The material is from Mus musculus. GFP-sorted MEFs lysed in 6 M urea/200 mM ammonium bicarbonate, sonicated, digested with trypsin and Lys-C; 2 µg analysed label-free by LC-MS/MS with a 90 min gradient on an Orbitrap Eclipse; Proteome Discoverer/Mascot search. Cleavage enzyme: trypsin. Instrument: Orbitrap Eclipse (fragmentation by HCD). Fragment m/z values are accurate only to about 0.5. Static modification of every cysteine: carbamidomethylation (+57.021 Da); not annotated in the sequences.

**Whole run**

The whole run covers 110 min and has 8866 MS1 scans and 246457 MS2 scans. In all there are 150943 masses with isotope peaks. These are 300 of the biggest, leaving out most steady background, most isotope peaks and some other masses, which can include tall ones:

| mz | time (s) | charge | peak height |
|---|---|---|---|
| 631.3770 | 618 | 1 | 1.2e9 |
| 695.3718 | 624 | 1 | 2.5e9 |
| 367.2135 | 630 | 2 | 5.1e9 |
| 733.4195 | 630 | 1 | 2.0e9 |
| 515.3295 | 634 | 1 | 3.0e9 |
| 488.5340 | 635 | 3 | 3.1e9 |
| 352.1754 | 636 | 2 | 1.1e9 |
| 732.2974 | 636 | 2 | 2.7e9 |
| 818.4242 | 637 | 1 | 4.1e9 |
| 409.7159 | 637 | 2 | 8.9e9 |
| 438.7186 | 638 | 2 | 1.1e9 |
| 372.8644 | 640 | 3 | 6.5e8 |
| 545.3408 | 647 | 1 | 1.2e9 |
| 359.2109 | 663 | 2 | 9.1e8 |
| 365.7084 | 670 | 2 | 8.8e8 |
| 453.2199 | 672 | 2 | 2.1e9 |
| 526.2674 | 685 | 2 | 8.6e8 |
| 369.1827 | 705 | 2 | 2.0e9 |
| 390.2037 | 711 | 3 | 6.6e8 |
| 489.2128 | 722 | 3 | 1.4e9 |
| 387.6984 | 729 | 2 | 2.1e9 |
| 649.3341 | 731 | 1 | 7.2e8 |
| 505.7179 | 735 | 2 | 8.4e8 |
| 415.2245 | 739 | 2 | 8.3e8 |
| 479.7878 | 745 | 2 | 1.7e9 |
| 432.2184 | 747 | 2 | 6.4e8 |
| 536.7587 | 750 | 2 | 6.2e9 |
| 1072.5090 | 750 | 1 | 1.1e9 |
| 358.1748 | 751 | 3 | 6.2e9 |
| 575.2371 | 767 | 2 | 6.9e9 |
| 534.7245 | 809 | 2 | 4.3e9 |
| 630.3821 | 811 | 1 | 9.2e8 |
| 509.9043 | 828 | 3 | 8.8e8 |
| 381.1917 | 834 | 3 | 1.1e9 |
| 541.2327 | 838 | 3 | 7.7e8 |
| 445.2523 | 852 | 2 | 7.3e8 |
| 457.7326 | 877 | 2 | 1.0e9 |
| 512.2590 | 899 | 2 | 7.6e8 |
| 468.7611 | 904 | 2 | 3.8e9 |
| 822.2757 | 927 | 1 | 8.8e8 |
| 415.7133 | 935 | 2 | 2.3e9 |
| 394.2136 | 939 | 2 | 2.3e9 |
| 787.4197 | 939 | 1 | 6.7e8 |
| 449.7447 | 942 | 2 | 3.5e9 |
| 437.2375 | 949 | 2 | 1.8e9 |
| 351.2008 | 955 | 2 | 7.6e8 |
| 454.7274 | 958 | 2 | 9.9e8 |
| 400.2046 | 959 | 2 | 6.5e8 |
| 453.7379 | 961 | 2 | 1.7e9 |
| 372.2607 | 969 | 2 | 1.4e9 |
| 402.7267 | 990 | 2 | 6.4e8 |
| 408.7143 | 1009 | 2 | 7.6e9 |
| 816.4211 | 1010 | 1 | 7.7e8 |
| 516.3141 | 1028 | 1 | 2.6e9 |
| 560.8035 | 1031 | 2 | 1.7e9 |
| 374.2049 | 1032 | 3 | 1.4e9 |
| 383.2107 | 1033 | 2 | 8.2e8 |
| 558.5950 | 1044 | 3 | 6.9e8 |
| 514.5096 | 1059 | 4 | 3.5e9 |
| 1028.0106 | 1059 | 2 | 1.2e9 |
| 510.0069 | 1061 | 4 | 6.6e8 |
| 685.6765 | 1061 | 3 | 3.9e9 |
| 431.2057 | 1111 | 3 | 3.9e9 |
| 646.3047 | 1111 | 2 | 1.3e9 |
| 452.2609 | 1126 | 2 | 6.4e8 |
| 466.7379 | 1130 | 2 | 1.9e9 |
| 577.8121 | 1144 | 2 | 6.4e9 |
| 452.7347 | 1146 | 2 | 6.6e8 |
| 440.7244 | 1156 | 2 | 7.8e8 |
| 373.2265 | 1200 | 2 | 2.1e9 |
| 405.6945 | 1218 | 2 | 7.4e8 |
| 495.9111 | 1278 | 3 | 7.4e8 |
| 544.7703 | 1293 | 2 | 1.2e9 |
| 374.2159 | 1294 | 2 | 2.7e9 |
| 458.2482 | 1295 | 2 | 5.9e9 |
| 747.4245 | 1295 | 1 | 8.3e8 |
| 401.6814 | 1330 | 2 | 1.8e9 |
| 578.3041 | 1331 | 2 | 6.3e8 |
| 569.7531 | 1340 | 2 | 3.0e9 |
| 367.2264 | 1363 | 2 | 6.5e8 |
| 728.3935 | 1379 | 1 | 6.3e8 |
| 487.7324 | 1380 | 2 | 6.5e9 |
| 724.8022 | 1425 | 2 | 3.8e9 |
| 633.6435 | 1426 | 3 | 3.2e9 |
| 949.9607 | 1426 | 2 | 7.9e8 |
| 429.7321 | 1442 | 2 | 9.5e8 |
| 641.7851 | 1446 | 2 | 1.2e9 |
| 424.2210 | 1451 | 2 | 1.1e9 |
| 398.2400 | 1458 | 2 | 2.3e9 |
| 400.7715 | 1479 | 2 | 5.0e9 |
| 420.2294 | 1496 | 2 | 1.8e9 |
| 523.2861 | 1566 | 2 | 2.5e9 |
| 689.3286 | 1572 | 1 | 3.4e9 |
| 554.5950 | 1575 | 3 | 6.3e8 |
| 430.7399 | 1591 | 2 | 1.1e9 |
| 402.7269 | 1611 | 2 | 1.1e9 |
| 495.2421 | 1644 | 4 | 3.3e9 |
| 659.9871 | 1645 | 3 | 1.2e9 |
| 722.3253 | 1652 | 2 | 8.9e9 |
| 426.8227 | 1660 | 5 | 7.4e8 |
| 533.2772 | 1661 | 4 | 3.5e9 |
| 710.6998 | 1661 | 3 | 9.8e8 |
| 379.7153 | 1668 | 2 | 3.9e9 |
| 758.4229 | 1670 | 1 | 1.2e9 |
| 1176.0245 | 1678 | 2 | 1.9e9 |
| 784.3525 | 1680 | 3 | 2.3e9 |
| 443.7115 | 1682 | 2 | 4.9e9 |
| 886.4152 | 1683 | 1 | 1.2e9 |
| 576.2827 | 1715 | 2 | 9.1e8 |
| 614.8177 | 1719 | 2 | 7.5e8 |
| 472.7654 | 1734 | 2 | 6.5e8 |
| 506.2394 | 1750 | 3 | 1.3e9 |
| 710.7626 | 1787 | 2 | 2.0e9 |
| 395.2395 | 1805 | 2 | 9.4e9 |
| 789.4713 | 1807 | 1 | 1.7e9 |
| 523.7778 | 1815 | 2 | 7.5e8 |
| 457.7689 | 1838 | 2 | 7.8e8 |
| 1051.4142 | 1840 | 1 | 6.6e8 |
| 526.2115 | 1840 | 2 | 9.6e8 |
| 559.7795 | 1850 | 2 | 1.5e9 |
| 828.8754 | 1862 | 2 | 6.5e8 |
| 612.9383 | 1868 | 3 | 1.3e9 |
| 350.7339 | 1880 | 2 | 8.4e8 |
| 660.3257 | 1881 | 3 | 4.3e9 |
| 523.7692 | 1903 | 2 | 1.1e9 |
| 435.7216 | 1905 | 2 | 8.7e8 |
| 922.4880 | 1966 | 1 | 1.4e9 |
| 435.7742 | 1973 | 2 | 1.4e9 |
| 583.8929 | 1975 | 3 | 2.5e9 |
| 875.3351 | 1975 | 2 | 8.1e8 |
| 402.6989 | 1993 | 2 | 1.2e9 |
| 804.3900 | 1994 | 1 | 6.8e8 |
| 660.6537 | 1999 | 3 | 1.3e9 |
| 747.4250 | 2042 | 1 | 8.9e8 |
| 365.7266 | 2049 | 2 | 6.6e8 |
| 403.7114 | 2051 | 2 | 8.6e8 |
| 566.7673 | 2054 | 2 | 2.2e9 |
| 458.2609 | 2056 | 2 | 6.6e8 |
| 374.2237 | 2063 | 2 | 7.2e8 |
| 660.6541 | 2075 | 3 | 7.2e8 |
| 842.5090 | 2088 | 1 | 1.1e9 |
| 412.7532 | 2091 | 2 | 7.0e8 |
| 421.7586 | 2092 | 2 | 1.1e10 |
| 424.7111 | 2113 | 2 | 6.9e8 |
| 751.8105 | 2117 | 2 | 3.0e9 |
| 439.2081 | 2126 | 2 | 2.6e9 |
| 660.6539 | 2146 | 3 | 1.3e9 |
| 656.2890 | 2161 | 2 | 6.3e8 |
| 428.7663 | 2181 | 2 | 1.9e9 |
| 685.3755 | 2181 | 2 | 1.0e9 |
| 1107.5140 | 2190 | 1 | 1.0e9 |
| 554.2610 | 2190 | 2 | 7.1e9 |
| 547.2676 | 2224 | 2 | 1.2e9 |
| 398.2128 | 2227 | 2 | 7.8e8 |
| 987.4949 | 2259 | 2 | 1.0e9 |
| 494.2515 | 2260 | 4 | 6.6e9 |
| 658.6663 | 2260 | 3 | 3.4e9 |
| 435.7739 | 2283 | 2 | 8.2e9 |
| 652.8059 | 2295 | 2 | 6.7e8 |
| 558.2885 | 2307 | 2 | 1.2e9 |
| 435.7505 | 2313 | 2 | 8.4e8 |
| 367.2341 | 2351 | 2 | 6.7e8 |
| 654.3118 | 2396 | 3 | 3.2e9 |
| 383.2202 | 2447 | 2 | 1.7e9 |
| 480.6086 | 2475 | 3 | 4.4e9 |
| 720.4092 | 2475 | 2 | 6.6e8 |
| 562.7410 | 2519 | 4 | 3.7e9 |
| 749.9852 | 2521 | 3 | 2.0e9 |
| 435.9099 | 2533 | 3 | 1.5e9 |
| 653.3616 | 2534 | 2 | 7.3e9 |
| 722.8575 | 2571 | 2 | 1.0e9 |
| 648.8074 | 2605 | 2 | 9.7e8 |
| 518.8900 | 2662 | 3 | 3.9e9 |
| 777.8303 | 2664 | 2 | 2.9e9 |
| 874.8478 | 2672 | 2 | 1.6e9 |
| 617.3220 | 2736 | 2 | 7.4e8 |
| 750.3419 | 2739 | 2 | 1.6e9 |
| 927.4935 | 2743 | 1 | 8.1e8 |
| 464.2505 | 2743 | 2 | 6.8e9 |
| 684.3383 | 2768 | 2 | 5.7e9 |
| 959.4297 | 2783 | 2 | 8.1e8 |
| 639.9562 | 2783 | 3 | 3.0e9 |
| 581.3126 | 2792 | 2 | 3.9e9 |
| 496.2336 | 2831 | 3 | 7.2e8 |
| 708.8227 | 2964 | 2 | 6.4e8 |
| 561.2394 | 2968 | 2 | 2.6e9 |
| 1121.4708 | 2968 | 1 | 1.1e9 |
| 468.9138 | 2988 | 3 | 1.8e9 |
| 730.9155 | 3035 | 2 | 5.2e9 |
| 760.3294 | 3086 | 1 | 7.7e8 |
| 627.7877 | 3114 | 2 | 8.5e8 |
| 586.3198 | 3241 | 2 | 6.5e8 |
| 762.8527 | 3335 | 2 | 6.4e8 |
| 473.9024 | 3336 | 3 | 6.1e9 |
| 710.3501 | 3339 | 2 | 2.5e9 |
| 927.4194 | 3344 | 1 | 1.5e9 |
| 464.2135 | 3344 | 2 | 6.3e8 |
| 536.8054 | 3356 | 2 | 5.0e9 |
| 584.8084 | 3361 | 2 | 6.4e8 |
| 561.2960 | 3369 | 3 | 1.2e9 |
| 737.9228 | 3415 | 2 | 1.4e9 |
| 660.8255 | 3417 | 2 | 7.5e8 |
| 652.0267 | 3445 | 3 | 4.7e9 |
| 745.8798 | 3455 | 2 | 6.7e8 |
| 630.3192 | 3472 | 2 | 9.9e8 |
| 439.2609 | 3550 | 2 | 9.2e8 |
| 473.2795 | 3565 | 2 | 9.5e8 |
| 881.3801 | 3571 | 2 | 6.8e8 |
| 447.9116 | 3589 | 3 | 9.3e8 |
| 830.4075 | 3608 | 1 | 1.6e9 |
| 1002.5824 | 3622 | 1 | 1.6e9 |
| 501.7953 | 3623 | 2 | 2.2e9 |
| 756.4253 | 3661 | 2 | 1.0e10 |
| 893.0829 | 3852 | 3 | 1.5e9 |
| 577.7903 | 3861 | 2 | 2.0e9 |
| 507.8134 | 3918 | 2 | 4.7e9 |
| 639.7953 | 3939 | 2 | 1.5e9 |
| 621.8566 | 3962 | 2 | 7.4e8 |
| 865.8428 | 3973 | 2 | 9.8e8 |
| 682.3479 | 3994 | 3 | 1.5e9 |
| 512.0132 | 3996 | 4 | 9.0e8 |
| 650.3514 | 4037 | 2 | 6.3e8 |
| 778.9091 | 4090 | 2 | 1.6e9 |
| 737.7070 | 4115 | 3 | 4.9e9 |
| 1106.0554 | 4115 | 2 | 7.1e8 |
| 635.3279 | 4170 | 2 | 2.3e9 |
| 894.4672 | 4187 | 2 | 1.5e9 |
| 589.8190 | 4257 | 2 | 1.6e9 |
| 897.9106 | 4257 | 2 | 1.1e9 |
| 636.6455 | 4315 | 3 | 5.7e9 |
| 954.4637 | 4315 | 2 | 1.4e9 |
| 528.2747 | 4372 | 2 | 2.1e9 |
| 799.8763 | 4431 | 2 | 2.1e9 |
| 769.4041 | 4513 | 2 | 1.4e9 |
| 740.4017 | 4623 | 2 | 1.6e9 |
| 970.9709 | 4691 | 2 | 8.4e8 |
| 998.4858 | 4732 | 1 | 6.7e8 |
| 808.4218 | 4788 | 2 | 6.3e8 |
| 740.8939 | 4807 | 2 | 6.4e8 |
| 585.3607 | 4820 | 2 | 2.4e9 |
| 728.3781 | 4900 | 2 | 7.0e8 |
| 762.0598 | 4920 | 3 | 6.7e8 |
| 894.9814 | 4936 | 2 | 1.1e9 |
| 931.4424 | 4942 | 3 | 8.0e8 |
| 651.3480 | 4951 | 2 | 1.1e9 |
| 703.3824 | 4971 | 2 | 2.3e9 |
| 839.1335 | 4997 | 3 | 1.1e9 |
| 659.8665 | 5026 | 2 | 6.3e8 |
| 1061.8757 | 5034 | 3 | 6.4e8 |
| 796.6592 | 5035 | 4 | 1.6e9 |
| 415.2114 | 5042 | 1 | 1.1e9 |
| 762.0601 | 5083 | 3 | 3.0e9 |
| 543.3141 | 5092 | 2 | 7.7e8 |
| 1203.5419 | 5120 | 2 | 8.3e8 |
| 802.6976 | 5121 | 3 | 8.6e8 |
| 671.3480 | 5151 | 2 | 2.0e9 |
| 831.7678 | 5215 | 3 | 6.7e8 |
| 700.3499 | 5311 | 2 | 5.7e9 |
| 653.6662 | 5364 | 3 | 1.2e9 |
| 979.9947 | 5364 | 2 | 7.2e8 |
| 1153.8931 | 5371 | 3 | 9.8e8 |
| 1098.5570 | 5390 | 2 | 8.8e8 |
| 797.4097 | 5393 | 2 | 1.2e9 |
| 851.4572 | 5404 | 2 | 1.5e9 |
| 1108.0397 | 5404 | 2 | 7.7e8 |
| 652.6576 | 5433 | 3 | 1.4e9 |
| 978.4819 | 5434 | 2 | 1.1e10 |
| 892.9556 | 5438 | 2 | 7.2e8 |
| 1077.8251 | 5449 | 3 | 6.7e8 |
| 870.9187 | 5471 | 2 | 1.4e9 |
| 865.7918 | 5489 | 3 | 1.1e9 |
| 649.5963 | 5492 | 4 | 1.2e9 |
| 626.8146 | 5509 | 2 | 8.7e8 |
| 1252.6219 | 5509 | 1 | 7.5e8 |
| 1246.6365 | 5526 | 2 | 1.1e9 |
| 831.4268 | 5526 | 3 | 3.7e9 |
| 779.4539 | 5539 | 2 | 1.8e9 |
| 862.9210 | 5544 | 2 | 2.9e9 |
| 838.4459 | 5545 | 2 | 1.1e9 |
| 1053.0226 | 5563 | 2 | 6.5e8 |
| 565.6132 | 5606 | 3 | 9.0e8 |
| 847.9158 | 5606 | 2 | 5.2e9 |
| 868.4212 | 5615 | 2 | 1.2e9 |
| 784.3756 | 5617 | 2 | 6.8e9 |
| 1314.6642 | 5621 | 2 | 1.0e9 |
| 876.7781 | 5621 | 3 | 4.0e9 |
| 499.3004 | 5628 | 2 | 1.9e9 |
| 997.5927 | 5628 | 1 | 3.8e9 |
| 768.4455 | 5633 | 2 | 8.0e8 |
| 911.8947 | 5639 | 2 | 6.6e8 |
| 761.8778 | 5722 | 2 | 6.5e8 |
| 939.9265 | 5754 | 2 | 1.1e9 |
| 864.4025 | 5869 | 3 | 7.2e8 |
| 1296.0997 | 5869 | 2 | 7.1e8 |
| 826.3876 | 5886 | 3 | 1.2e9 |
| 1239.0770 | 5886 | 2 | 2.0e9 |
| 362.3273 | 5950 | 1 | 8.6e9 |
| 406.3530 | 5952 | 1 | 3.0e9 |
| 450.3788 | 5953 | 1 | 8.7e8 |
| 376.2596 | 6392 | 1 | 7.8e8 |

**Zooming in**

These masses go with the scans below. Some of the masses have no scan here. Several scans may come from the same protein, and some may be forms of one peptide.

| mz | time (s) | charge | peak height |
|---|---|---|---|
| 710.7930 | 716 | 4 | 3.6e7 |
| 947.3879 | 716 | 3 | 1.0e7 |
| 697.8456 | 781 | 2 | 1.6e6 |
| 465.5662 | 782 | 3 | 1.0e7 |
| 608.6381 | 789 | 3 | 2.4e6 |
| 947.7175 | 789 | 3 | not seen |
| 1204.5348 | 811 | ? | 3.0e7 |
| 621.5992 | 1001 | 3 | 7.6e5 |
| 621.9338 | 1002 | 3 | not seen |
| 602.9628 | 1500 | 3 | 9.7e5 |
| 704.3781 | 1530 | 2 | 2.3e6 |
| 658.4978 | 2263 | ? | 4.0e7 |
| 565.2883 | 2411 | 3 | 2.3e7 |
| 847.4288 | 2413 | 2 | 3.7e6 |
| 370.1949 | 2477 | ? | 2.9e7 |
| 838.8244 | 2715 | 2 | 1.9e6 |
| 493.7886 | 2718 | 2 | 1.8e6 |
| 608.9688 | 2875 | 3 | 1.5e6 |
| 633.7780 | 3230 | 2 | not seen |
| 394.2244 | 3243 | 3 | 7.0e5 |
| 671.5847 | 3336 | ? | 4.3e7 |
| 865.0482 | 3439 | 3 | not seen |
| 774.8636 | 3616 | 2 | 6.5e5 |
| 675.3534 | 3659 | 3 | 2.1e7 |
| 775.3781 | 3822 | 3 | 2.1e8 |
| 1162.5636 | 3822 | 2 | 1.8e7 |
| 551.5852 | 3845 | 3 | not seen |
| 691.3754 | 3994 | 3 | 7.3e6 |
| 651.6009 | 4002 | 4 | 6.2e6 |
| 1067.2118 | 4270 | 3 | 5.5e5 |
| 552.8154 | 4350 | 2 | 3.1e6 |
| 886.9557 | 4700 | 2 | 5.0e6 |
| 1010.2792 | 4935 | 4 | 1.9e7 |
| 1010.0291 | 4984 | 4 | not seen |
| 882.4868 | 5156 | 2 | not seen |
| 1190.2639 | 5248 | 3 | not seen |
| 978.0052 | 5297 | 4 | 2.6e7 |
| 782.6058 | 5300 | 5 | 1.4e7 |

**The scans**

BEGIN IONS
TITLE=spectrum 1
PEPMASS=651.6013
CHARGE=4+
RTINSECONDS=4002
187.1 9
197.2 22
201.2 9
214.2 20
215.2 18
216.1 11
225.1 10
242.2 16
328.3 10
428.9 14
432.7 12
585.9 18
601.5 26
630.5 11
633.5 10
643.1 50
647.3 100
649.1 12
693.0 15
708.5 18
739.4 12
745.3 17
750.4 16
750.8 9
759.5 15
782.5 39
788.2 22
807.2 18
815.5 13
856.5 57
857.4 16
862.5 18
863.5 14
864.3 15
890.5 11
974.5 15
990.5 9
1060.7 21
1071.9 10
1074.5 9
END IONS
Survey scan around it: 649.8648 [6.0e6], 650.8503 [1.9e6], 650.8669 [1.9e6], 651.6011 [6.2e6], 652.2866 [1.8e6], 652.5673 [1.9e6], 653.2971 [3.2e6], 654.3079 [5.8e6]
Proposed peptide: QIQEQHVQIDVDVSKPDLTAALR
Confidence: 99%
Alternatives: n/a
Source protein: Vimentin (Vim, P20152)
Fragment annotation: y7 at 759.5; y8 at 856.5; y8++ at 428.9; y11++ at 585.9; y12++ at 643.1; y13++ at 693.0; y14++ at 750.4; y15++ at 807.2; b2 at 242.2; b2-NH3 at 225.1; b8-NH3 at 974.5; b12-H2O++ at 708.5; a2 at 214.2; y21-H2O+++ or y21-NH3+++ at 782.5; p-H2O++++ at 647.3; y8 iso1 at 857.4

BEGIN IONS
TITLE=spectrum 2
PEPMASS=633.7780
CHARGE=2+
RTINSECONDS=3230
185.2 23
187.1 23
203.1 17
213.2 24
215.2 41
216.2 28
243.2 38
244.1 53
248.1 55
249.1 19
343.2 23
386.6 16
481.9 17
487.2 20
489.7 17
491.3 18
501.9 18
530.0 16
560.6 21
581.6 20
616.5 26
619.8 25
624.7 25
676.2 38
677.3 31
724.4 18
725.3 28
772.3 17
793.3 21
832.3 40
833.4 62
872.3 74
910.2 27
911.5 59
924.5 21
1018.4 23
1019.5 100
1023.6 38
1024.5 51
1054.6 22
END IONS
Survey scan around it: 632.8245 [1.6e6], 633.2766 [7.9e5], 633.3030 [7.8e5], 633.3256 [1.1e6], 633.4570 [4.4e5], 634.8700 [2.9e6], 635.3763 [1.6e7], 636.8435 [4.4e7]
Proposed peptide: SCWGVGELDDK isolated at M+1
Confidence: 98%
Alternatives: n/a
Source protein: Serine/threonine-protein kinase N2 (Pkn2, Q8BWW9)
Fragment annotation: y6 at 676.2; y8 at 832.3; y9 at 1018.4; b2 at 248.1; y2-H2O at 244.1

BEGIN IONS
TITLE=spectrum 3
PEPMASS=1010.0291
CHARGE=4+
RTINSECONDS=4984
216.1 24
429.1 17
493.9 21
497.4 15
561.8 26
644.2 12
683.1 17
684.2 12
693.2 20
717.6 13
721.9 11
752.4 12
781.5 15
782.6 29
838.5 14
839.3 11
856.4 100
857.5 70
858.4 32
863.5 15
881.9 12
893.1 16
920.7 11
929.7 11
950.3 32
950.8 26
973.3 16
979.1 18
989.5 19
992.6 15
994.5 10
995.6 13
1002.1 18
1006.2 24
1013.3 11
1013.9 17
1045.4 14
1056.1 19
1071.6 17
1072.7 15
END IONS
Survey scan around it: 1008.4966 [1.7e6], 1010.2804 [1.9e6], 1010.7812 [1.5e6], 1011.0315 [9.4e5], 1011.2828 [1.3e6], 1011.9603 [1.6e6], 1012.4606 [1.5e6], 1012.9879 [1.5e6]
Proposed peptide: KLHDEEIQELQAQIQEQHVQIDVDVSKPDLTAALR
Confidence: 90%
Alternatives: n/a
Source protein: Vimentin (Vim, P20152)
Fragment annotation: y6 at 644.2; y8 at 856.4; y10 at 1071.6; y17++ at 920.7; b6 at 752.4; b8++ at 497.4; b9++ at 561.8; b14++ or y8-H2O at 838.5; y18++ or b25+++ at 989.5; y8 iso1 at 857.5

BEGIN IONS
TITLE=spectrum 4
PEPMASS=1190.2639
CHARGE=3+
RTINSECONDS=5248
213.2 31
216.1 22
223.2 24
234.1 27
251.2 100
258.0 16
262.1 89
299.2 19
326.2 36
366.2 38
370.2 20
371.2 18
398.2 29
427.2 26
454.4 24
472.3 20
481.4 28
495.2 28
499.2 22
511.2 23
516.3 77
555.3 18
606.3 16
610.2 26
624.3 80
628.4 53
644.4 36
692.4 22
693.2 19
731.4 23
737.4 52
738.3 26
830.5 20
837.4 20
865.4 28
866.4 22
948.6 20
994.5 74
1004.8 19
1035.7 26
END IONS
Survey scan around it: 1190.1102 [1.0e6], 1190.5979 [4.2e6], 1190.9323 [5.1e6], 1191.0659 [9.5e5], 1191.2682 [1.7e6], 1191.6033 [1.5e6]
Proposed peptide: LHDEEIQELQAQIQEQHVQIDVDVSKPDLTA
Confidence: 90%
Alternatives: n/a
Source protein: Vimentin (Vim, P20152)
Fragment annotation: y5 at 516.3; y6 at 644.4; y7 at 731.4; y8 at 830.5; b2 at 251.2; b3 at 366.2; b4 at 495.2; b5 at 624.3; b6 at 737.4; b7 at 865.4; b8 at 994.5; b17++ at 1035.7; b5-H2O at 606.3; a2 at 223.2; b6 iso1 at 738.3

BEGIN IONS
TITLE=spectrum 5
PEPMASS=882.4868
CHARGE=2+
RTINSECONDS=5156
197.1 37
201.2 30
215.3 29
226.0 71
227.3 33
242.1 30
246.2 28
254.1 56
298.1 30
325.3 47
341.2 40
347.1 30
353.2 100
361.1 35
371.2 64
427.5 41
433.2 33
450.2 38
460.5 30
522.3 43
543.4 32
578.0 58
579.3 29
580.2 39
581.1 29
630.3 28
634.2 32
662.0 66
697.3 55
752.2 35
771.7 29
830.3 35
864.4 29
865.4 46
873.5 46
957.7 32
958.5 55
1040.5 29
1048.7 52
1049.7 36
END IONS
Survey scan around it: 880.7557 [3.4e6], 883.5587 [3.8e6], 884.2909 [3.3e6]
Proposed peptide: ELQAPAPVQSLGLLGDR
Confidence: 99%
Alternatives: n/a
Source protein: Serine/threonine-protein kinase MRCK gamma (Cdc42bpg, Q80UW5)
Fragment annotation: y3 at 347.1; y4 at 460.5; y6 at 630.3; y8 at 830.3; y9 at 958.5; y11++ at 578.0; y13++ at 662.0; y14++ at 697.3; b3 at 371.2; y10-NH3 at 1040.5; b3-H2O at 353.2; a2 at 215.3; p-H2O++ at 873.5

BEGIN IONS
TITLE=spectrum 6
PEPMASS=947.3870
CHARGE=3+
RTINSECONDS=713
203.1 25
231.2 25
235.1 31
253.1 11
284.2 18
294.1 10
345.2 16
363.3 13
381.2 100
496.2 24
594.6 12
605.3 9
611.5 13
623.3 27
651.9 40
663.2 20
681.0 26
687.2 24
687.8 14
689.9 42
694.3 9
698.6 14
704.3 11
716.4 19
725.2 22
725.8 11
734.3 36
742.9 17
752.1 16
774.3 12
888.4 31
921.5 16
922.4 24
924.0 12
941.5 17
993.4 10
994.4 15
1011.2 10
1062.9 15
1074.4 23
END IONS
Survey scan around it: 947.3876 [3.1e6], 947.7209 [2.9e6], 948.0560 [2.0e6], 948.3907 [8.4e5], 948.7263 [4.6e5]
Proposed peptide: TENAGDQHGGGGGGGSGAAGGGGGENYDDPHK
Confidence: 99%
Alternatives: n/a
Source protein: Heterogeneous nuclear ribonucleoprotein L (Hnrnpl, Q8R081)
Fragment annotation: y2 at 284.2; y3 at 381.2; y4 at 496.2; y5 at 611.5; y6 at 774.3; y7 at 888.4; y9 at 1074.4; y12++ at 623.3; y13++ at 651.9; y24++ at 994.4; y25++ at 1062.9; b2 at 231.2; b3 at 345.2; b7 at 716.4; b18++ at 734.3; y3-H2O at 363.3; b17-H2O++ at 689.9; a2 at 203.1; p-H2O+++ at 941.5

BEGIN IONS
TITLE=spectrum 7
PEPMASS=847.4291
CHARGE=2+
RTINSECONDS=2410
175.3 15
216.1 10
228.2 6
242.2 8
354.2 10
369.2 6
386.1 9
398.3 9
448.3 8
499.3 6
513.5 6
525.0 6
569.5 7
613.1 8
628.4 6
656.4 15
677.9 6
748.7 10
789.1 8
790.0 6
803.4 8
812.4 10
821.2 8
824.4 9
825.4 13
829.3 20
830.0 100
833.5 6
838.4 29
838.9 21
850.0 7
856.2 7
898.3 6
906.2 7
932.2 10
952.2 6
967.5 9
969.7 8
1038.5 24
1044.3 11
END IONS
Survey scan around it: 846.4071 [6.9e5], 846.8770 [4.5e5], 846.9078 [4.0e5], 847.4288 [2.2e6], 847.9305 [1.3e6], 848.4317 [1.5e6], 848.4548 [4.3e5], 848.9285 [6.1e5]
Proposed peptide: LQREEAESTLQSFR
Confidence: 99%
Alternatives: n/a
Source protein: Vimentin (Vim, P20152)
Fragment annotation: y1 at 175.3; y8 at 967.5; y9 at 1038.5; b2 at 242.2; b3 at 398.3; b5 at 656.4; b7 at 856.2; b9 at 1044.3; a4 at 499.3; a5 at 628.4

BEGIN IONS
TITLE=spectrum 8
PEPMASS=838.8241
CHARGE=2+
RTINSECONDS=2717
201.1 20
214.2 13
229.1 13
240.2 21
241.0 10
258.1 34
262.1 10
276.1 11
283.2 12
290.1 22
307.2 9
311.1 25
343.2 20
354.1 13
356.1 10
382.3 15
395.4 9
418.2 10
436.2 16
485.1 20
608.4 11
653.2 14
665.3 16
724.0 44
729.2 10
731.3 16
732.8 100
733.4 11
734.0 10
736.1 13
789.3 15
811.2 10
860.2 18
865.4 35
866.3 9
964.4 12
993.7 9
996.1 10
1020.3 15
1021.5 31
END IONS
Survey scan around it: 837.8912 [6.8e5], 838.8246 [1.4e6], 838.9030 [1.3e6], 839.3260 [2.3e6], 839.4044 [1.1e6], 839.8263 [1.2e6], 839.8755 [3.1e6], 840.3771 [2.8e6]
Proposed peptide: AAAPAPEEEMDECEQ
Confidence: 99%
Alternatives: n/a
Source protein: Elongation factor 1-gamma (Eef1g, Q9D8N0)
Fragment annotation: y2 at 276.1; y3 at 436.2; y6 at 811.2; b3 at 214.2; b4 at 311.1; b5 at 382.3; b7 at 608.4; y2-H2O at 258.1; y3-H2O at 418.2; a4 at 283.2; a5 at 354.1

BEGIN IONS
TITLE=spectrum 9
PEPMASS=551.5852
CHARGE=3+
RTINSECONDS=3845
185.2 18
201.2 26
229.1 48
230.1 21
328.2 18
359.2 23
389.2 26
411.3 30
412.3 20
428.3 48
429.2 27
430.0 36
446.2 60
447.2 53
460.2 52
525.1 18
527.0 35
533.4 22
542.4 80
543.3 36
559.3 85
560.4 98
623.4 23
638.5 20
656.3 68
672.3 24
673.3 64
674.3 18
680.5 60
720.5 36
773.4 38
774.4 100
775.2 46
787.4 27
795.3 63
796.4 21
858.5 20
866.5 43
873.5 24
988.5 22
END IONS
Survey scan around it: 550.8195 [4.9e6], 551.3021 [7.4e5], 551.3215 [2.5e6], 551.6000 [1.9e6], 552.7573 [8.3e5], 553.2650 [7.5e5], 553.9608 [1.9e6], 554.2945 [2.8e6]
Proposed peptide: PGAAMVEMADGYAVDR
Confidence: 99%
Alternatives: n/a
Source protein: Heterogeneous nuclear ribonucleoprotein L (Hnrnpl, Q8R081)
Fragment annotation: y3 at 389.2; y4 at 460.2; y5 at 623.4; y6 at 680.5; y7 at 795.3; y8 at 866.5; b5 at 428.3; b7 at 656.3; b8 at 787.4; b9 at 858.5; b9++ at 430.0; b14-H2O++ at 673.3; y7 iso1 at 796.4

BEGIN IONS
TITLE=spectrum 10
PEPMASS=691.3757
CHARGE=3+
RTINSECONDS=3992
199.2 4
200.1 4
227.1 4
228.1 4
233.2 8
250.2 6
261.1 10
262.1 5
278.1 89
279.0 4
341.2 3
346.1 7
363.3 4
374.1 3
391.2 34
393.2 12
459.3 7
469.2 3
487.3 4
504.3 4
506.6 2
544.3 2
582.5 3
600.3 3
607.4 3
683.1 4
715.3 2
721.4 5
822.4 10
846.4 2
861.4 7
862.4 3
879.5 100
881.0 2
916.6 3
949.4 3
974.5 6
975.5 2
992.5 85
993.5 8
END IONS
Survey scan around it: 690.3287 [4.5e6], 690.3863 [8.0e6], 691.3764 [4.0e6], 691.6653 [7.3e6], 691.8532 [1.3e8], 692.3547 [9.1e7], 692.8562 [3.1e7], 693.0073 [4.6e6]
Proposed peptide: unidentified

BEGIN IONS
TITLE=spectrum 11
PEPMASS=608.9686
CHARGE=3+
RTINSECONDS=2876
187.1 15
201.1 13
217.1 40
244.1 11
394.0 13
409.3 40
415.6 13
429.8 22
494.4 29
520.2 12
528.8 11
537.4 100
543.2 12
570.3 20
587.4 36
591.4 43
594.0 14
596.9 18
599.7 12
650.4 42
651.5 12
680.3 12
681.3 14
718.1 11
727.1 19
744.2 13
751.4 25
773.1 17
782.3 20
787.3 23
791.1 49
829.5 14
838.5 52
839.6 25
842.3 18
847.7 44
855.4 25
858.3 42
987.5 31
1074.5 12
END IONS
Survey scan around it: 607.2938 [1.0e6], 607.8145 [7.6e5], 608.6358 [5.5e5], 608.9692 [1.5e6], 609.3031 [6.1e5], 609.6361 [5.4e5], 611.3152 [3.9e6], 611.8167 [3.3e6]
Proposed peptide: MLQREEAESTLQSFR
Confidence: 99%
Alternatives: n/a
Source protein: Vimentin (Vim, P20152)
Fragment annotation: y3 at 409.3; y4 at 537.4; y5 at 650.4; y6 at 751.4; y7 at 838.5; y12++ at 727.1; y13++ at 791.1; y14++ at 847.7; b3++ at 187.1; b6 at 787.3; b7 at 858.3; b7++ at 429.8; b8 at 987.5; b8++ at 494.4; b9 at 1074.5; y12-H2O++ at 718.1; b9-H2O++ at 528.8; a2 at 217.1; y9++ or y4-NH3 at 520.2; y5 iso1 at 651.5; y7 iso1 at 839.6

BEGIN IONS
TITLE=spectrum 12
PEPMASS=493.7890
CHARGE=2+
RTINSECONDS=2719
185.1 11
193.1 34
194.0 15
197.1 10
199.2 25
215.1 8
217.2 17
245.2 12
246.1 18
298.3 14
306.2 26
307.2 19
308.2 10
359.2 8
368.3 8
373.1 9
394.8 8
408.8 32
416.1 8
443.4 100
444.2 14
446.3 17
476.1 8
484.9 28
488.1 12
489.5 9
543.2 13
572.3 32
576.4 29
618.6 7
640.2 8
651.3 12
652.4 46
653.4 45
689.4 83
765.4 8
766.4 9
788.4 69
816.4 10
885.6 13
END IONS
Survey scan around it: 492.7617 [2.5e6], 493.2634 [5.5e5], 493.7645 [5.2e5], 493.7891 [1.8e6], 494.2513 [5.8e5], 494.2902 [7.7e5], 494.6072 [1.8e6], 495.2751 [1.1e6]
Proposed peptide: TPVLCVAVK
Confidence: 99%
Alternatives: n/a
Source protein: Serine/threonine-protein kinase MRCK gamma (Cdc42bpg, Q80UW5)
Fragment annotation: y2 at 246.1; y5 at 576.4; y6 at 689.4; y7 at 788.4; y7++ at 394.8; y8 at 885.6; y8++ at 443.4; b2 at 199.2; b3 at 298.3; b6-H2O at 652.4; p-H2O++ at 484.9

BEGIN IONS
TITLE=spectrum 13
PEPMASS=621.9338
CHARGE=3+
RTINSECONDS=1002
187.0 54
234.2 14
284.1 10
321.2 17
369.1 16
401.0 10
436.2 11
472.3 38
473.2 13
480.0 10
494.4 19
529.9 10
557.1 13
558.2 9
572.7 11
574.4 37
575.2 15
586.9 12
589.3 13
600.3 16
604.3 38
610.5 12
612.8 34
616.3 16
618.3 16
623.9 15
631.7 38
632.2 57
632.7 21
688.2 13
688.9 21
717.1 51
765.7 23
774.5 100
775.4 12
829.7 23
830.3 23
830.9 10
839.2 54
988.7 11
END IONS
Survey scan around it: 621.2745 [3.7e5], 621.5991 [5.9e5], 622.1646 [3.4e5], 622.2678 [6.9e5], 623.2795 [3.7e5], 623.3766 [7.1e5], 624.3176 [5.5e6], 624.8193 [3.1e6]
Proposed peptide: GEEN(deam)GIDCSQGDKPAER isolated at M+1
Confidence: 90%
Alternatives: n/a
Source protein: Ubiquitin-associated protein 2 (Ubap2, Q91VX2)
Fragment annotation: y4 at 472.3; y5 at 600.3; y9++ at 494.4; y10++ at 574.4; y11++ at 631.7; y13++ at 717.1; y14++ at 774.5; y15++ at 839.2; b2 at 187.0; y12++ or a7 at 688.2; y4 iso1 at 473.2

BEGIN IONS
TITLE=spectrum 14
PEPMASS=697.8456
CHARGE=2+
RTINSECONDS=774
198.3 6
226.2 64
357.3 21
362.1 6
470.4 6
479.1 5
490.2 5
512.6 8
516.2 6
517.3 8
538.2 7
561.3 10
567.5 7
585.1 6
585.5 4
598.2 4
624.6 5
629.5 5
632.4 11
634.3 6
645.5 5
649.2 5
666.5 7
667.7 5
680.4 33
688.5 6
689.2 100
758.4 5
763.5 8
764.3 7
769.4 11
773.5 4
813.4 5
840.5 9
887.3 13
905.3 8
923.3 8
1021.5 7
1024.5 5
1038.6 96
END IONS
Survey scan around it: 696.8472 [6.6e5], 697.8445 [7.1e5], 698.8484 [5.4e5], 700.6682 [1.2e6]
Proposed peptide: PQMPTAHAAQSQK
Confidence: 99%
Alternatives: n/a
Source protein: Ubiquitin-associated protein 2 (Ubap2, Q91VX2)
Fragment annotation: y3 at 362.1; y5 at 561.3; y6 at 632.4; y7 at 769.4; y8 at 840.5; y10 at 1038.6; y11++ at 585.5; b2 at 226.2; b3 at 357.3; b7 at 763.5; b10++ at 517.3; y10-NH3 at 1021.5; b5-NH3 at 538.2; a2 at 198.3; p-H2O++ at 689.2

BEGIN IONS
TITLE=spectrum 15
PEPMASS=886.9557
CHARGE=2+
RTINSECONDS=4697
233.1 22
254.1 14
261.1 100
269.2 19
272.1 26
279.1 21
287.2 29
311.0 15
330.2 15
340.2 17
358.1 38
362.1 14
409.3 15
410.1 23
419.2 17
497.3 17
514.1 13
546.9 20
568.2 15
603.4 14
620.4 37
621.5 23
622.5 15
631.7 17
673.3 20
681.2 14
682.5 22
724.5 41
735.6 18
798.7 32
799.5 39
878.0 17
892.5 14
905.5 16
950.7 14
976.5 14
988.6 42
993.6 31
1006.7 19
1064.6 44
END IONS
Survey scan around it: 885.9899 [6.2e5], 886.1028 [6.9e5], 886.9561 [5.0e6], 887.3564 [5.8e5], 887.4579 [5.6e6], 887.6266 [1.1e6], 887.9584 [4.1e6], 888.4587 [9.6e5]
Proposed peptide: AASGAPLRPATVLGTMEM
Confidence: 99%
Alternatives: n/a
Source protein: Aflatoxin B1 aldehyde reductase member 2 (Akr7a2, Q8CG76)
Fragment annotation: y2 at 279.1; y3 at 410.1; y5 at 568.2; y6 at 681.2; b4 at 287.2; b5 at 358.1; b8 at 724.5; b10 at 892.5; b11 at 993.6; b11++ at 497.3; b12++ at 546.9; b15++ at 682.5; y2-H2O at 261.1; b4-H2O at 269.2; b5-H2O at 340.2; b11-NH3 at 976.5; a5 at 330.2; y11++ or b13++ at 603.4; p-H2O++ at 878.0

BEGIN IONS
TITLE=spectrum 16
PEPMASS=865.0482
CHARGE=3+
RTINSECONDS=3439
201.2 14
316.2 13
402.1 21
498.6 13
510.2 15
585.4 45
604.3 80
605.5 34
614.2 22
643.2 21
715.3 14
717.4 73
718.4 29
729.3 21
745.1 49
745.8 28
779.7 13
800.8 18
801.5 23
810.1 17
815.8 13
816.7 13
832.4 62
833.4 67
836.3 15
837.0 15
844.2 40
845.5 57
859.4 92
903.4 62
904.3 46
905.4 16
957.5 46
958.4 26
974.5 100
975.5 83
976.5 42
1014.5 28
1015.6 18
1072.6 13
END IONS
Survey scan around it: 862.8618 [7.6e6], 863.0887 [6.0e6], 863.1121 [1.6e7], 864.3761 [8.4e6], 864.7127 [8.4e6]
Proposed peptide: no confident match

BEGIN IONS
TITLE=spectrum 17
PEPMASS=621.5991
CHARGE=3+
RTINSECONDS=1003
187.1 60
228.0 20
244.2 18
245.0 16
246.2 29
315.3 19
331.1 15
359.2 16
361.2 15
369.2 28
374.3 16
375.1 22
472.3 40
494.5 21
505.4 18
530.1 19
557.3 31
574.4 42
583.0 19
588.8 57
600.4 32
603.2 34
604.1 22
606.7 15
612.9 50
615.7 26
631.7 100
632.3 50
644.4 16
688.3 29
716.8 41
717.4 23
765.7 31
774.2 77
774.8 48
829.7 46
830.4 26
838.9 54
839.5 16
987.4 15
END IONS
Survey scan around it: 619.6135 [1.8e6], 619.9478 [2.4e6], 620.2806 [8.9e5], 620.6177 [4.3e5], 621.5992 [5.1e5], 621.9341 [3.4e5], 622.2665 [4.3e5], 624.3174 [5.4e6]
Proposed peptide: GEEN(deam)GIDCSQGDKPAER
Confidence: 40%
Alternatives: n/a
Source protein: Ubiquitin-associated protein 2 (Ubap2, Q91VX2), if the peptide is right
Fragment annotation: y3 at 375.1; y4 at 472.3; y5 at 600.4; y9 at 987.4; y9++ at 494.5; y10++ at 574.4; y11++ at 631.7; y13++ at 716.8; y14++ at 774.2; y15++ at 838.9; b2 at 187.1; y12++ or a7 at 688.3; p-H2O+++ at 615.7

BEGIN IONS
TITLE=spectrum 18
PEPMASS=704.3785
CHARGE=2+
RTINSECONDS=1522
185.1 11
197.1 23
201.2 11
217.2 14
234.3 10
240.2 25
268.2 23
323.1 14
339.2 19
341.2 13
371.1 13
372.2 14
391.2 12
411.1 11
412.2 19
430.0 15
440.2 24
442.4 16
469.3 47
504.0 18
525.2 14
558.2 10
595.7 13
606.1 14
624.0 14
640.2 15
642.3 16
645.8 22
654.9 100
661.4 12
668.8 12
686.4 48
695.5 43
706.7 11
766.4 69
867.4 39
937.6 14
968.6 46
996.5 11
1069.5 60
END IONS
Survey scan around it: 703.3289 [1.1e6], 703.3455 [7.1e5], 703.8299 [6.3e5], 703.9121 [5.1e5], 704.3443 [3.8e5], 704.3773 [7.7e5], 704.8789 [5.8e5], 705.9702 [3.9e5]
Proposed peptide: VPAATTTPAEGPPAK
Confidence: 99%
Alternatives: n/a
Source protein: Serine/threonine-protein kinase MRCK gamma (Cdc42bpg, Q80UW5)
Fragment annotation: y4 at 412.2; y5 at 469.3; y8 at 766.4; y9 at 867.4; y10 at 968.6; y11 at 1069.5; y14++ at 654.9; b2 at 197.1; b3 at 268.2; b4 at 339.2; b5 at 440.2; b7 at 642.3; b11 at 996.5; y2-NH3 at 201.2; a3 at 240.2; p-H2O++ at 695.5

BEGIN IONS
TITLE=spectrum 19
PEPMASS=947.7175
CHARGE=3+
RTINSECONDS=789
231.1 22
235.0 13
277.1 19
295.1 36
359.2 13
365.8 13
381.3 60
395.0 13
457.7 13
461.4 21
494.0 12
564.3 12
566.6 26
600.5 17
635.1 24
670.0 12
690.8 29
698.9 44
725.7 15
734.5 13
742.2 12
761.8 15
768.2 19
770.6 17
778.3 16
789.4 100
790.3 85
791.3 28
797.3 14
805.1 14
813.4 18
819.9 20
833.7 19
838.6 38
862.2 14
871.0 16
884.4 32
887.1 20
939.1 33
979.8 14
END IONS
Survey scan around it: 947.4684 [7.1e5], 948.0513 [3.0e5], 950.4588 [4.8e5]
Proposed peptide: unassigned

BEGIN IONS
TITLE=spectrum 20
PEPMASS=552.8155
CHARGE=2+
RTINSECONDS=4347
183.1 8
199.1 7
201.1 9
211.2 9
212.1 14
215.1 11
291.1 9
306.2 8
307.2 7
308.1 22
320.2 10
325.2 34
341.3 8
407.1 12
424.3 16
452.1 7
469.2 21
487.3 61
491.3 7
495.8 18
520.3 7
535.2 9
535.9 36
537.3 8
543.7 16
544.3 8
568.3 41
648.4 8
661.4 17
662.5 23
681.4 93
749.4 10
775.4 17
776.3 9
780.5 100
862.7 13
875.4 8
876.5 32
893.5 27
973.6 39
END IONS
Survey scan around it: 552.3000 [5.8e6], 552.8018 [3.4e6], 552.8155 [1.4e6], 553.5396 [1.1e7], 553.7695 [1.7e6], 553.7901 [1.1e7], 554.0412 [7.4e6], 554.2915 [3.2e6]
Proposed peptide: NPLVLVYMR
Confidence: 99%
Alternatives: n/a
Source protein: Deubiquitinase OTUD6B (Otud6b, Q8K2H2)
Fragment annotation: y2 at 306.2; y3 at 469.2; y4 at 568.3; y5 at 681.4; y5++ at 341.3; y6 at 780.5; y7 at 893.5; y8++ at 495.8; b2 at 212.1; b3 at 325.2; b4 at 424.3; b5 at 537.3; y7-NH3 at 876.5; y8-NH3 at 973.6; b3-NH3 at 308.1; b5-NH3 at 520.3; p-H2O++ at 543.7

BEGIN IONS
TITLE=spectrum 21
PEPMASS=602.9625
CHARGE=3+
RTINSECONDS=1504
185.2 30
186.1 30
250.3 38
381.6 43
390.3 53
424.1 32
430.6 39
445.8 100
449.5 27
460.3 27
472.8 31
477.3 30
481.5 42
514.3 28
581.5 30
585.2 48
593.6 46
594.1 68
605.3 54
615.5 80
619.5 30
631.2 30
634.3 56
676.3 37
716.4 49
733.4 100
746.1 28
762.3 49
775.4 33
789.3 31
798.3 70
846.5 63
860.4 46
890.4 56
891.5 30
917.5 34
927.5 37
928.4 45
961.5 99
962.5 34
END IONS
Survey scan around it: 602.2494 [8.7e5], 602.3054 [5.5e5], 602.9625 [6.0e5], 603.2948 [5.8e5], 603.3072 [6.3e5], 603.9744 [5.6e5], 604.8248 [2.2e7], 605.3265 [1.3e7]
Proposed peptide: (pyro)-QQHQEQQALQQSATAK
Confidence: 99%
Alternatives: n/a
Source protein: Early endosome antigen 1 (Eea1, Q8BL66)
Fragment annotation: y4 at 390.3; y5 at 477.3; y6 at 605.3; y7 at 733.4; y8 at 846.5; y8++ at 424.1; y9 at 917.5; b5 at 634.3; b6 at 762.3; b6++ at 381.6; b7 at 890.4; b7++ at 445.8; b8 at 961.5; b8++ at 481.5; y5-NH3 at 460.3; y10-H2O++ at 514.3; y13++ or y7-NH3 at 716.4; b7 iso1 at 891.5; b8 iso1 at 962.5

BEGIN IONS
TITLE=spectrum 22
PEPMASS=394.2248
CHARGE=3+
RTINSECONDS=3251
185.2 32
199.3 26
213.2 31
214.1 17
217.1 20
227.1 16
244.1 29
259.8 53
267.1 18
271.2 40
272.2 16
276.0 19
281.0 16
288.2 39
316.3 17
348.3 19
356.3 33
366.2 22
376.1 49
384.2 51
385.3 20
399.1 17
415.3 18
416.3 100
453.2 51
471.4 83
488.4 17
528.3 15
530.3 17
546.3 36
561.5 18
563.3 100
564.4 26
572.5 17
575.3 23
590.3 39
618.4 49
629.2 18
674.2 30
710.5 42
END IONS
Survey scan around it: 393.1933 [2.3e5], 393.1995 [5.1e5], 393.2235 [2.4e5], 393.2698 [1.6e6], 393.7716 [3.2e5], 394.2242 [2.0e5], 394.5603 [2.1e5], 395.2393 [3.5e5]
Proposed peptide: RNLSFFQLR
Confidence: 99%
Alternatives: n/a
Source protein: Inhibitor of nuclear factor kappa-B kinase subunit beta (Ikbkb, O88351)
Fragment annotation: y2 at 288.2; y3 at 416.3; y4 at 563.3; y5 at 710.5; b2 at 271.2; b3 at 384.2; b4 at 471.4; b5 at 618.4; b4-H2O++ at 227.1; a3 at 356.3; y4 iso1 at 564.4

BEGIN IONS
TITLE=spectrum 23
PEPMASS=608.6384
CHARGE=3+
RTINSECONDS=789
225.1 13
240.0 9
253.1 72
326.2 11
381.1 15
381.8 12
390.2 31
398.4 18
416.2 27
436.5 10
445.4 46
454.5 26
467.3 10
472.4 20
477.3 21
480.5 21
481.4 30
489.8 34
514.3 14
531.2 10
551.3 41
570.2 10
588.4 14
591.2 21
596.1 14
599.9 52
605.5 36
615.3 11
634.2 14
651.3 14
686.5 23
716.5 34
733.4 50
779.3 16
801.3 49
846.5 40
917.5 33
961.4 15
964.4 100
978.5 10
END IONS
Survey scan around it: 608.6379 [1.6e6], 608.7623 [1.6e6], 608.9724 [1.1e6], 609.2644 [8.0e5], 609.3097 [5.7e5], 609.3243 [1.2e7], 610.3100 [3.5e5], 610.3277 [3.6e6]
Compared with scan 21, the neutral mass is about 17.03 Da heavier. The peaks in common include scan 21's y4, y5, y6, y7, y8 and y9. Shifted by that mass, divided by the ion's charge: scan 21's b5 to 651.3, b6 to 779.3, b7++ to 454.5, b8 to 978.5, b8++ to 489.8.
Proposed peptide: QQHQEQQALQQSATAK
Confidence: 99%
Alternatives: n/a
Source protein: Early endosome antigen 1 (Eea1, Q8BL66)
Fragment annotation: y4 at 390.2; y5 at 477.3; y6 at 605.5; y7 at 733.4; y8 at 846.5; y9 at 917.5; b5 at 651.3; b5++ at 326.2; b6 at 779.3; b7++ at 454.5; b8 at 978.5; b8++ at 489.8; y10-H2O++ at 514.3; b8-NH3 at 961.4

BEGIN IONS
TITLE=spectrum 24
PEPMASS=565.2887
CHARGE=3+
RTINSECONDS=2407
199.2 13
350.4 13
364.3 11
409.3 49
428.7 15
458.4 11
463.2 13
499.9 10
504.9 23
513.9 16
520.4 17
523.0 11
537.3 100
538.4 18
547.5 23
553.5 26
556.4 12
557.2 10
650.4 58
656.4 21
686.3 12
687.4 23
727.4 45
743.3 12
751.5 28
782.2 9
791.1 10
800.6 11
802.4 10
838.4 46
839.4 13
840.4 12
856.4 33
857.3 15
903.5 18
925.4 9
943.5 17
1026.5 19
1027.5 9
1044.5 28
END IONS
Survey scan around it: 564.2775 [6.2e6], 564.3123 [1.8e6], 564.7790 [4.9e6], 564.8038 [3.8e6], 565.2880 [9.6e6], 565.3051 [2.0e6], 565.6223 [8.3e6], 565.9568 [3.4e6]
The same neutral mass as scan 7, in a different charge state and at about the same time. Recurring here: that scan's b5, b7 and b9.
Proposed peptide: LQREEAESTLQSFR
Confidence: 99%
Alternatives: n/a
Source protein: Vimentin (Vim, P20152)
Fragment annotation: y3 at 409.3; y4 at 537.3; y5 at 650.4; y6 at 751.5; y7 at 838.4; y13++ at 791.1; b5 at 656.4; b6 at 727.4; b6++ at 364.3; b7 at 856.4; b7++ at 428.7; b8 at 943.5; b9 at 1044.5; b9++ at 523.0; b8-H2O++ at 463.2; b9-H2O at 1026.5; b9-H2O++ at 513.9; y4 iso1 at 538.4; y7 iso1 at 839.4; b7 iso1 at 857.3; b9-H2O iso1 at 1027.5

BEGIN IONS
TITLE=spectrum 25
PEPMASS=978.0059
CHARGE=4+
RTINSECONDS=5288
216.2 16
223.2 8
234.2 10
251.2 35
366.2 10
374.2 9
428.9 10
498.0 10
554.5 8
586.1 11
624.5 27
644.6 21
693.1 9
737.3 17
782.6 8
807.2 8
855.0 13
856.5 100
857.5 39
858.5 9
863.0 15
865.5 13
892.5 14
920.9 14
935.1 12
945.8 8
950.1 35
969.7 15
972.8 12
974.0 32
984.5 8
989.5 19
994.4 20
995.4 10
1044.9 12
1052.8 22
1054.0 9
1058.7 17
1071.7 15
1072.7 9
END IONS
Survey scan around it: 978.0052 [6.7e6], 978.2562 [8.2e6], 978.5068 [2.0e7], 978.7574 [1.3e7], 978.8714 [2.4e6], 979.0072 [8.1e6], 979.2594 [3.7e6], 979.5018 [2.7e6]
Relative to scan 3, this peptide measures about 128.09 Da lighter. Shared peaks include scan 3's y6, y8, y10 and y17++. Shifted by that mass, divided by the ion's charge: that scan's b6 to 624.5 (b5 here), b9++ to 498.0 (b8++ here).
Proposed peptide: LHDEEIQELQAQIQEQHVQIDVDVSKPDLTAALR
Confidence: 99%
Alternatives: n/a
Source protein: Vimentin (Vim, P20152)
Fragment annotation: y6 at 644.6; y8 at 856.5; y8++ at 428.9; y9 at 984.5; y10 at 1071.7; y11++ at 586.1; y13++ at 693.1; y15++ at 807.2; y17++ at 920.9; y18++ at 989.5; y24+++ at 892.5; y25+++ at 935.1; y26+++ at 972.8; b2 at 251.2; b3 at 366.2; b5 at 624.5; b6 at 737.3; b7 at 865.5; b8 at 994.4; b8++ at 498.0; b9++ at 554.5; a2 at 223.2; y8 iso1 at 857.5; b8 iso1 at 995.4; y10 iso1 at 1072.7

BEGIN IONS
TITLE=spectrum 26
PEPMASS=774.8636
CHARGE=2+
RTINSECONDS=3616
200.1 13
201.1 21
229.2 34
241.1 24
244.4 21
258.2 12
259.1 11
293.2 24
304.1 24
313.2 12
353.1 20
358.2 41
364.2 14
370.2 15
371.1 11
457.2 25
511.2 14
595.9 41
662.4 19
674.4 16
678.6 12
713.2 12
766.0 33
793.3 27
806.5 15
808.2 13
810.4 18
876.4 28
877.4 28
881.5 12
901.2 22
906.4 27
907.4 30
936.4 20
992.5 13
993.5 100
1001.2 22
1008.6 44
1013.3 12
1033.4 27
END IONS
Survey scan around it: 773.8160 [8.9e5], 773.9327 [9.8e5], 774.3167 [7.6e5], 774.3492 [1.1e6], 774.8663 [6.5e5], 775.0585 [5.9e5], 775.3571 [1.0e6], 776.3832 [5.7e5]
Proposed peptide: VEEVVSLMNEDER
Confidence: 99%
Alternatives: n/a
Source protein: Inhibitor of nuclear factor kappa-B kinase subunit beta (Ikbkb, O88351)
Fragment annotation: y2 at 304.1; y5 at 662.4; y6 at 793.3; y7 at 906.4; y8 at 993.5; b2 at 229.2; b3 at 358.2; b4 at 457.2; a2 at 201.1; p-H2O++ at 766.0

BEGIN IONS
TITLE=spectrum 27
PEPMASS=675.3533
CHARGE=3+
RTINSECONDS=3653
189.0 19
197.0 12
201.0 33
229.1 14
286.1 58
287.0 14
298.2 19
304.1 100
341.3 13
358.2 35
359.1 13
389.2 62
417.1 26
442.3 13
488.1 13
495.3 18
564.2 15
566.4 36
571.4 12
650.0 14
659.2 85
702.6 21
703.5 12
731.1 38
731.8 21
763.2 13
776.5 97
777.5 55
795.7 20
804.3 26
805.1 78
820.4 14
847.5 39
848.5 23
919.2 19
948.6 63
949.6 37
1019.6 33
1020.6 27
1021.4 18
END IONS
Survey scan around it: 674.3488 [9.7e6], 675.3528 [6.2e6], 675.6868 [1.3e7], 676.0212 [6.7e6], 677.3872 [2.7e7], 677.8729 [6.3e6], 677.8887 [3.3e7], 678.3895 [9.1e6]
Proposed peptide: TSDIFGSPVTATAPLAHPNK
Confidence: 99%
Alternatives: n/a
Source protein: Jupiter microtubule associated homolog 2 (Jpt2, Q6PGH2)
Fragment annotation: y3 at 358.2; y4 at 495.3; y5 at 566.4; y7 at 776.5; y8 at 847.5; y9 at 948.6; y10 at 1019.6; y13++ at 659.2; y14++ at 702.6; y15++ at 731.1; y16++ at 804.3; b2 at 189.0; b3 at 304.1; b4 at 417.1; b5 at 564.2; y13-H2O++ at 650.0; y16-H2O++ at 795.7; b3-H2O at 286.1; y7 iso1 at 777.5; y8 iso1 at 848.5; y9 iso1 at 949.6; y10 iso1 at 1020.6

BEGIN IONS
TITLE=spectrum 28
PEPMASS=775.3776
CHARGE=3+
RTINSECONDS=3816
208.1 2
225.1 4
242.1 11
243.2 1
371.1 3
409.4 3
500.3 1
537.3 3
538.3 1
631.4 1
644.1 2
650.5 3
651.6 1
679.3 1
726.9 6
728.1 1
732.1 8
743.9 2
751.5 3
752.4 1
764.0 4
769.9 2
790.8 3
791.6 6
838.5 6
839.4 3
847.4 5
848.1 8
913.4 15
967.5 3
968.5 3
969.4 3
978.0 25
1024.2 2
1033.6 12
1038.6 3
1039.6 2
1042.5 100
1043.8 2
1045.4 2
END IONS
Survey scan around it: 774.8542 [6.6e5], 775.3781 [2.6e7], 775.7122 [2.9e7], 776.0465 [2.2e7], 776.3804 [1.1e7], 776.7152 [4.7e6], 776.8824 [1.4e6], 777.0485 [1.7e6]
Relative to scan 11, this peptide measures about 499.23 Da heavier. Shared peaks include that scan's y3, y4, y5, y6, y12++ and y14++.
Proposed peptide: LQEEMLQREEAESTLQSFR
Confidence: 99%
Alternatives: n/a
Source protein: Vimentin (Vim, P20152)
Fragment annotation: y3 at 409.4; y4 at 537.3; y5 at 650.5; y6 at 751.5; y8 at 967.5; y9 at 1038.6; y12++ at 726.9; y14++ at 847.4; y15++ at 913.4; y16++ at 978.0; b2 at 242.1; b3 at 371.1; b4 at 500.3; b5 at 631.4; y16-H2O++ at 968.5; b2-NH3 at 225.1; y18-H2O+++ or y18-NH3+++ at 732.1; y4 iso1 at 538.3; y5 iso1 at 651.6; y6 iso1 at 752.4; y9 iso1 at 1039.6

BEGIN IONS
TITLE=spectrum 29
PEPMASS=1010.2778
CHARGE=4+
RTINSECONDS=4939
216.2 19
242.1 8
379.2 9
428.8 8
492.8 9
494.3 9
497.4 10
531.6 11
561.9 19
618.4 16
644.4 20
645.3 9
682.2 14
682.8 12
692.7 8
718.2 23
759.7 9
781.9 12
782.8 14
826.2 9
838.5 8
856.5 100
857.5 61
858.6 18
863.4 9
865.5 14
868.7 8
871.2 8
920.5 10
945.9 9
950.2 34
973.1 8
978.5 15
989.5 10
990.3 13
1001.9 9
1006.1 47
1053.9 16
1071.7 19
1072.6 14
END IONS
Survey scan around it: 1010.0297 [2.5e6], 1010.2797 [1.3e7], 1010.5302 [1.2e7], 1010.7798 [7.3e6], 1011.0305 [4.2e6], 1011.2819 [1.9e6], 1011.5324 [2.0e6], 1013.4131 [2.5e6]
Proposed peptide: KLHDEEIQELQAQIQEQHVQIDVDVSKPDLTAALR isolated at M+1
Confidence: 80%
Alternatives: n/a
Source protein: Vimentin (Vim, P20152), if the peptide is right
Fragment annotation: y6 at 644.4; y8 at 856.5; y8++ at 428.8; y10 at 1071.7; y16++ at 871.2; y17++ at 920.5; y23+++ at 868.7; b2 at 242.1; b3 at 379.2; b4 at 494.3; b7 at 865.5; b8++ at 497.4; b9++ at 561.9; b10++ at 618.4; b12++ at 718.2; b13++ at 781.9; y18++ or b25+++ at 989.5; y6 iso1 at 645.3; y8 iso1 at 857.5; y10 iso1 at 1072.6

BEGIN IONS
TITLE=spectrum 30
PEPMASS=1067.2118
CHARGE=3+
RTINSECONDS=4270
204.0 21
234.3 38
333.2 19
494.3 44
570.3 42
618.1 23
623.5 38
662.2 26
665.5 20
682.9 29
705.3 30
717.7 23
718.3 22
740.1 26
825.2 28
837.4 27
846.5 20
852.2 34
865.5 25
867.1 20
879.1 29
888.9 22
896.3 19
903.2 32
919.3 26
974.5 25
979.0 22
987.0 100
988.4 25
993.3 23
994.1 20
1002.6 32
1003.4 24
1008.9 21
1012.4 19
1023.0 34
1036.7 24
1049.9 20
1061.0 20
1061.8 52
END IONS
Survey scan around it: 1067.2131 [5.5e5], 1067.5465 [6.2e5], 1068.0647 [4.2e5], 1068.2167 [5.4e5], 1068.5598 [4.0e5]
Proposed peptide: KLHDEEIQELQAQIQEQHVQIDVDVSK
Confidence: 99%
Alternatives: n/a
Source protein: Vimentin (Vim, P20152)
Fragment annotation: y2 at 234.3; y3 at 333.2; y6 at 662.2; y9 at 1002.6; y10++ at 570.3; y16++ at 919.3; y25+++ at 987.0; b4 at 494.3; b5 at 623.5; b7 at 865.5; b8 at 993.3; a7 at 837.4; y9 iso1 at 1003.4

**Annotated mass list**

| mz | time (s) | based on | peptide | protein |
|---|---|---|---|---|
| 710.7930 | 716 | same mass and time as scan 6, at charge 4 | TENAGDQHGGGGGGGSGAAGGGGGENYDDPHK | Hnrnpl |
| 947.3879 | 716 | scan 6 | TENAGDQHGGGGGGGSGAAGGGGGENYDDPHK | Hnrnpl |
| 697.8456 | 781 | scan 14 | PQMPTAHAAQSQK | Ubap2 |
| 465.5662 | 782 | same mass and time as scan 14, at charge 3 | PQMPTAHAAQSQK | Ubap2 |
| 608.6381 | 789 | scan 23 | QQHQEQQALQQSATAK | Eea1 |
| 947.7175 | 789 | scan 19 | unknown | - |
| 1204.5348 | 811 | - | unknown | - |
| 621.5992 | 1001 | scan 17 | GEEN(deam)GIDCSQGDKPAER (only a guess) | Ubap2, if the peptide is right |
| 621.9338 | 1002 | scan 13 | GEEN(deam)GIDCSQGDKPAER isolated at M+1 | Ubap2 |
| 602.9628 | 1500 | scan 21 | (pyro)-QQHQEQQALQQSATAK | Eea1 |
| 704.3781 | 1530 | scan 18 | VPAATTTPAEGPPAK | Cdc42bpg |
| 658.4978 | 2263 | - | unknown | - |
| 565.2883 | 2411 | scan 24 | LQREEAESTLQSFR | Vim |
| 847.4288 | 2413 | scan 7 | LQREEAESTLQSFR | Vim |
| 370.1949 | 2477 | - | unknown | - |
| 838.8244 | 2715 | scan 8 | AAAPAPEEEMDECEQ | Eef1g |
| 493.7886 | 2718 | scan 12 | TPVLCVAVK | Cdc42bpg |
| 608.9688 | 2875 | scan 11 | MLQREEAESTLQSFR | Vim |
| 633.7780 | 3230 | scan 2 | SCWGVGELDDK isolated at M+1 | Pkn2 |
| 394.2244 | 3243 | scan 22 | RNLSFFQLR | Ikbkb |
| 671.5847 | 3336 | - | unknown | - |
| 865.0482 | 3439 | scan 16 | unknown | - |
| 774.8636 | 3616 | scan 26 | VEEVVSLMNEDER | Ikbkb |
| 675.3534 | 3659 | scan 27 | TSDIFGSPVTATAPLAHPNK | Jpt2 |
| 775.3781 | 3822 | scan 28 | LQEEMLQREEAESTLQSFR | Vim |
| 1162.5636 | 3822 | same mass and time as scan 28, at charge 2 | LQEEMLQREEAESTLQSFR | Vim |
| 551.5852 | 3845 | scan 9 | PGAAMVEMADGYAVDR | Hnrnpl |
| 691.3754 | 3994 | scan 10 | unknown | - |
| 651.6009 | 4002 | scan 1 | QIQEQHVQIDVDVSKPDLTAALR | Vim |
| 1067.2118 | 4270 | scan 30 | KLHDEEIQELQAQIQEQHVQIDVDVSK | Vim |
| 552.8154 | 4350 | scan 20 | NPLVLVYMR | Otud6b |
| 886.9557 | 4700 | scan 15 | AASGAPLRPATVLGTMEM | Akr7a2 |
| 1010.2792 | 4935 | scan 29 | KLHDEEIQELQAQIQEQHVQIDVDVSKPDLTAALR isolated at M+1 (uncertain) | Vim, if the peptide is right |
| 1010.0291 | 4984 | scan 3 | KLHDEEIQELQAQIQEQHVQIDVDVSKPDLTAALR | Vim |
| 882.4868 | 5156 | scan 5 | ELQAPAPVQSLGLLGDR | Cdc42bpg |
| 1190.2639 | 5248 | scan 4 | LHDEEIQELQAQIQEQHVQIDVDVSKPDLTA | Vim |
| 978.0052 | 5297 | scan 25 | LHDEEIQELQAQIQEQHVQIDVDVSKPDLTAALR | Vim |
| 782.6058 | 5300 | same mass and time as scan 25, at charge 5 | LHDEEIQELQAQIQEQHVQIDVDVSKPDLTAALR | Vim |

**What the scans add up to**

- Scans 1, 3, 4, 7, 11, 24, 25, 28 and 30: 8 peptides of Vimentin (Vim, P20152). These scans cover residues 189-207 and 236-270 of its 466 residues. Scan 29 may belong here too.
- Scans 5, 12 and 18: 3 peptides of Serine/threonine-protein kinase MRCK gamma (Cdc42bpg, Q80UW5). These scans cover residues 860-874, 1191-1199 and 1220-1236 of its 1551 residues.
- Scans 6 and 9: 2 peptides of Heterogeneous nuclear ribonucleoprotein L (Hnrnpl, Q8R081). These scans cover residues 63-94 and 416-431 of its 586 residues.
- Scans 13 and 14: 2 peptides of Ubiquitin-associated protein 2 (Ubap2, Q91VX2). These scans cover residues 17-29 and 150-166 of its 1132 residues. Scan 17 may belong here too.
- Scans 22 and 26: 2 peptides of Inhibitor of nuclear factor kappa-B kinase subunit beta (Ikbkb, O88351). These scans cover residues 419-427 and 629-641 of its 757 residues.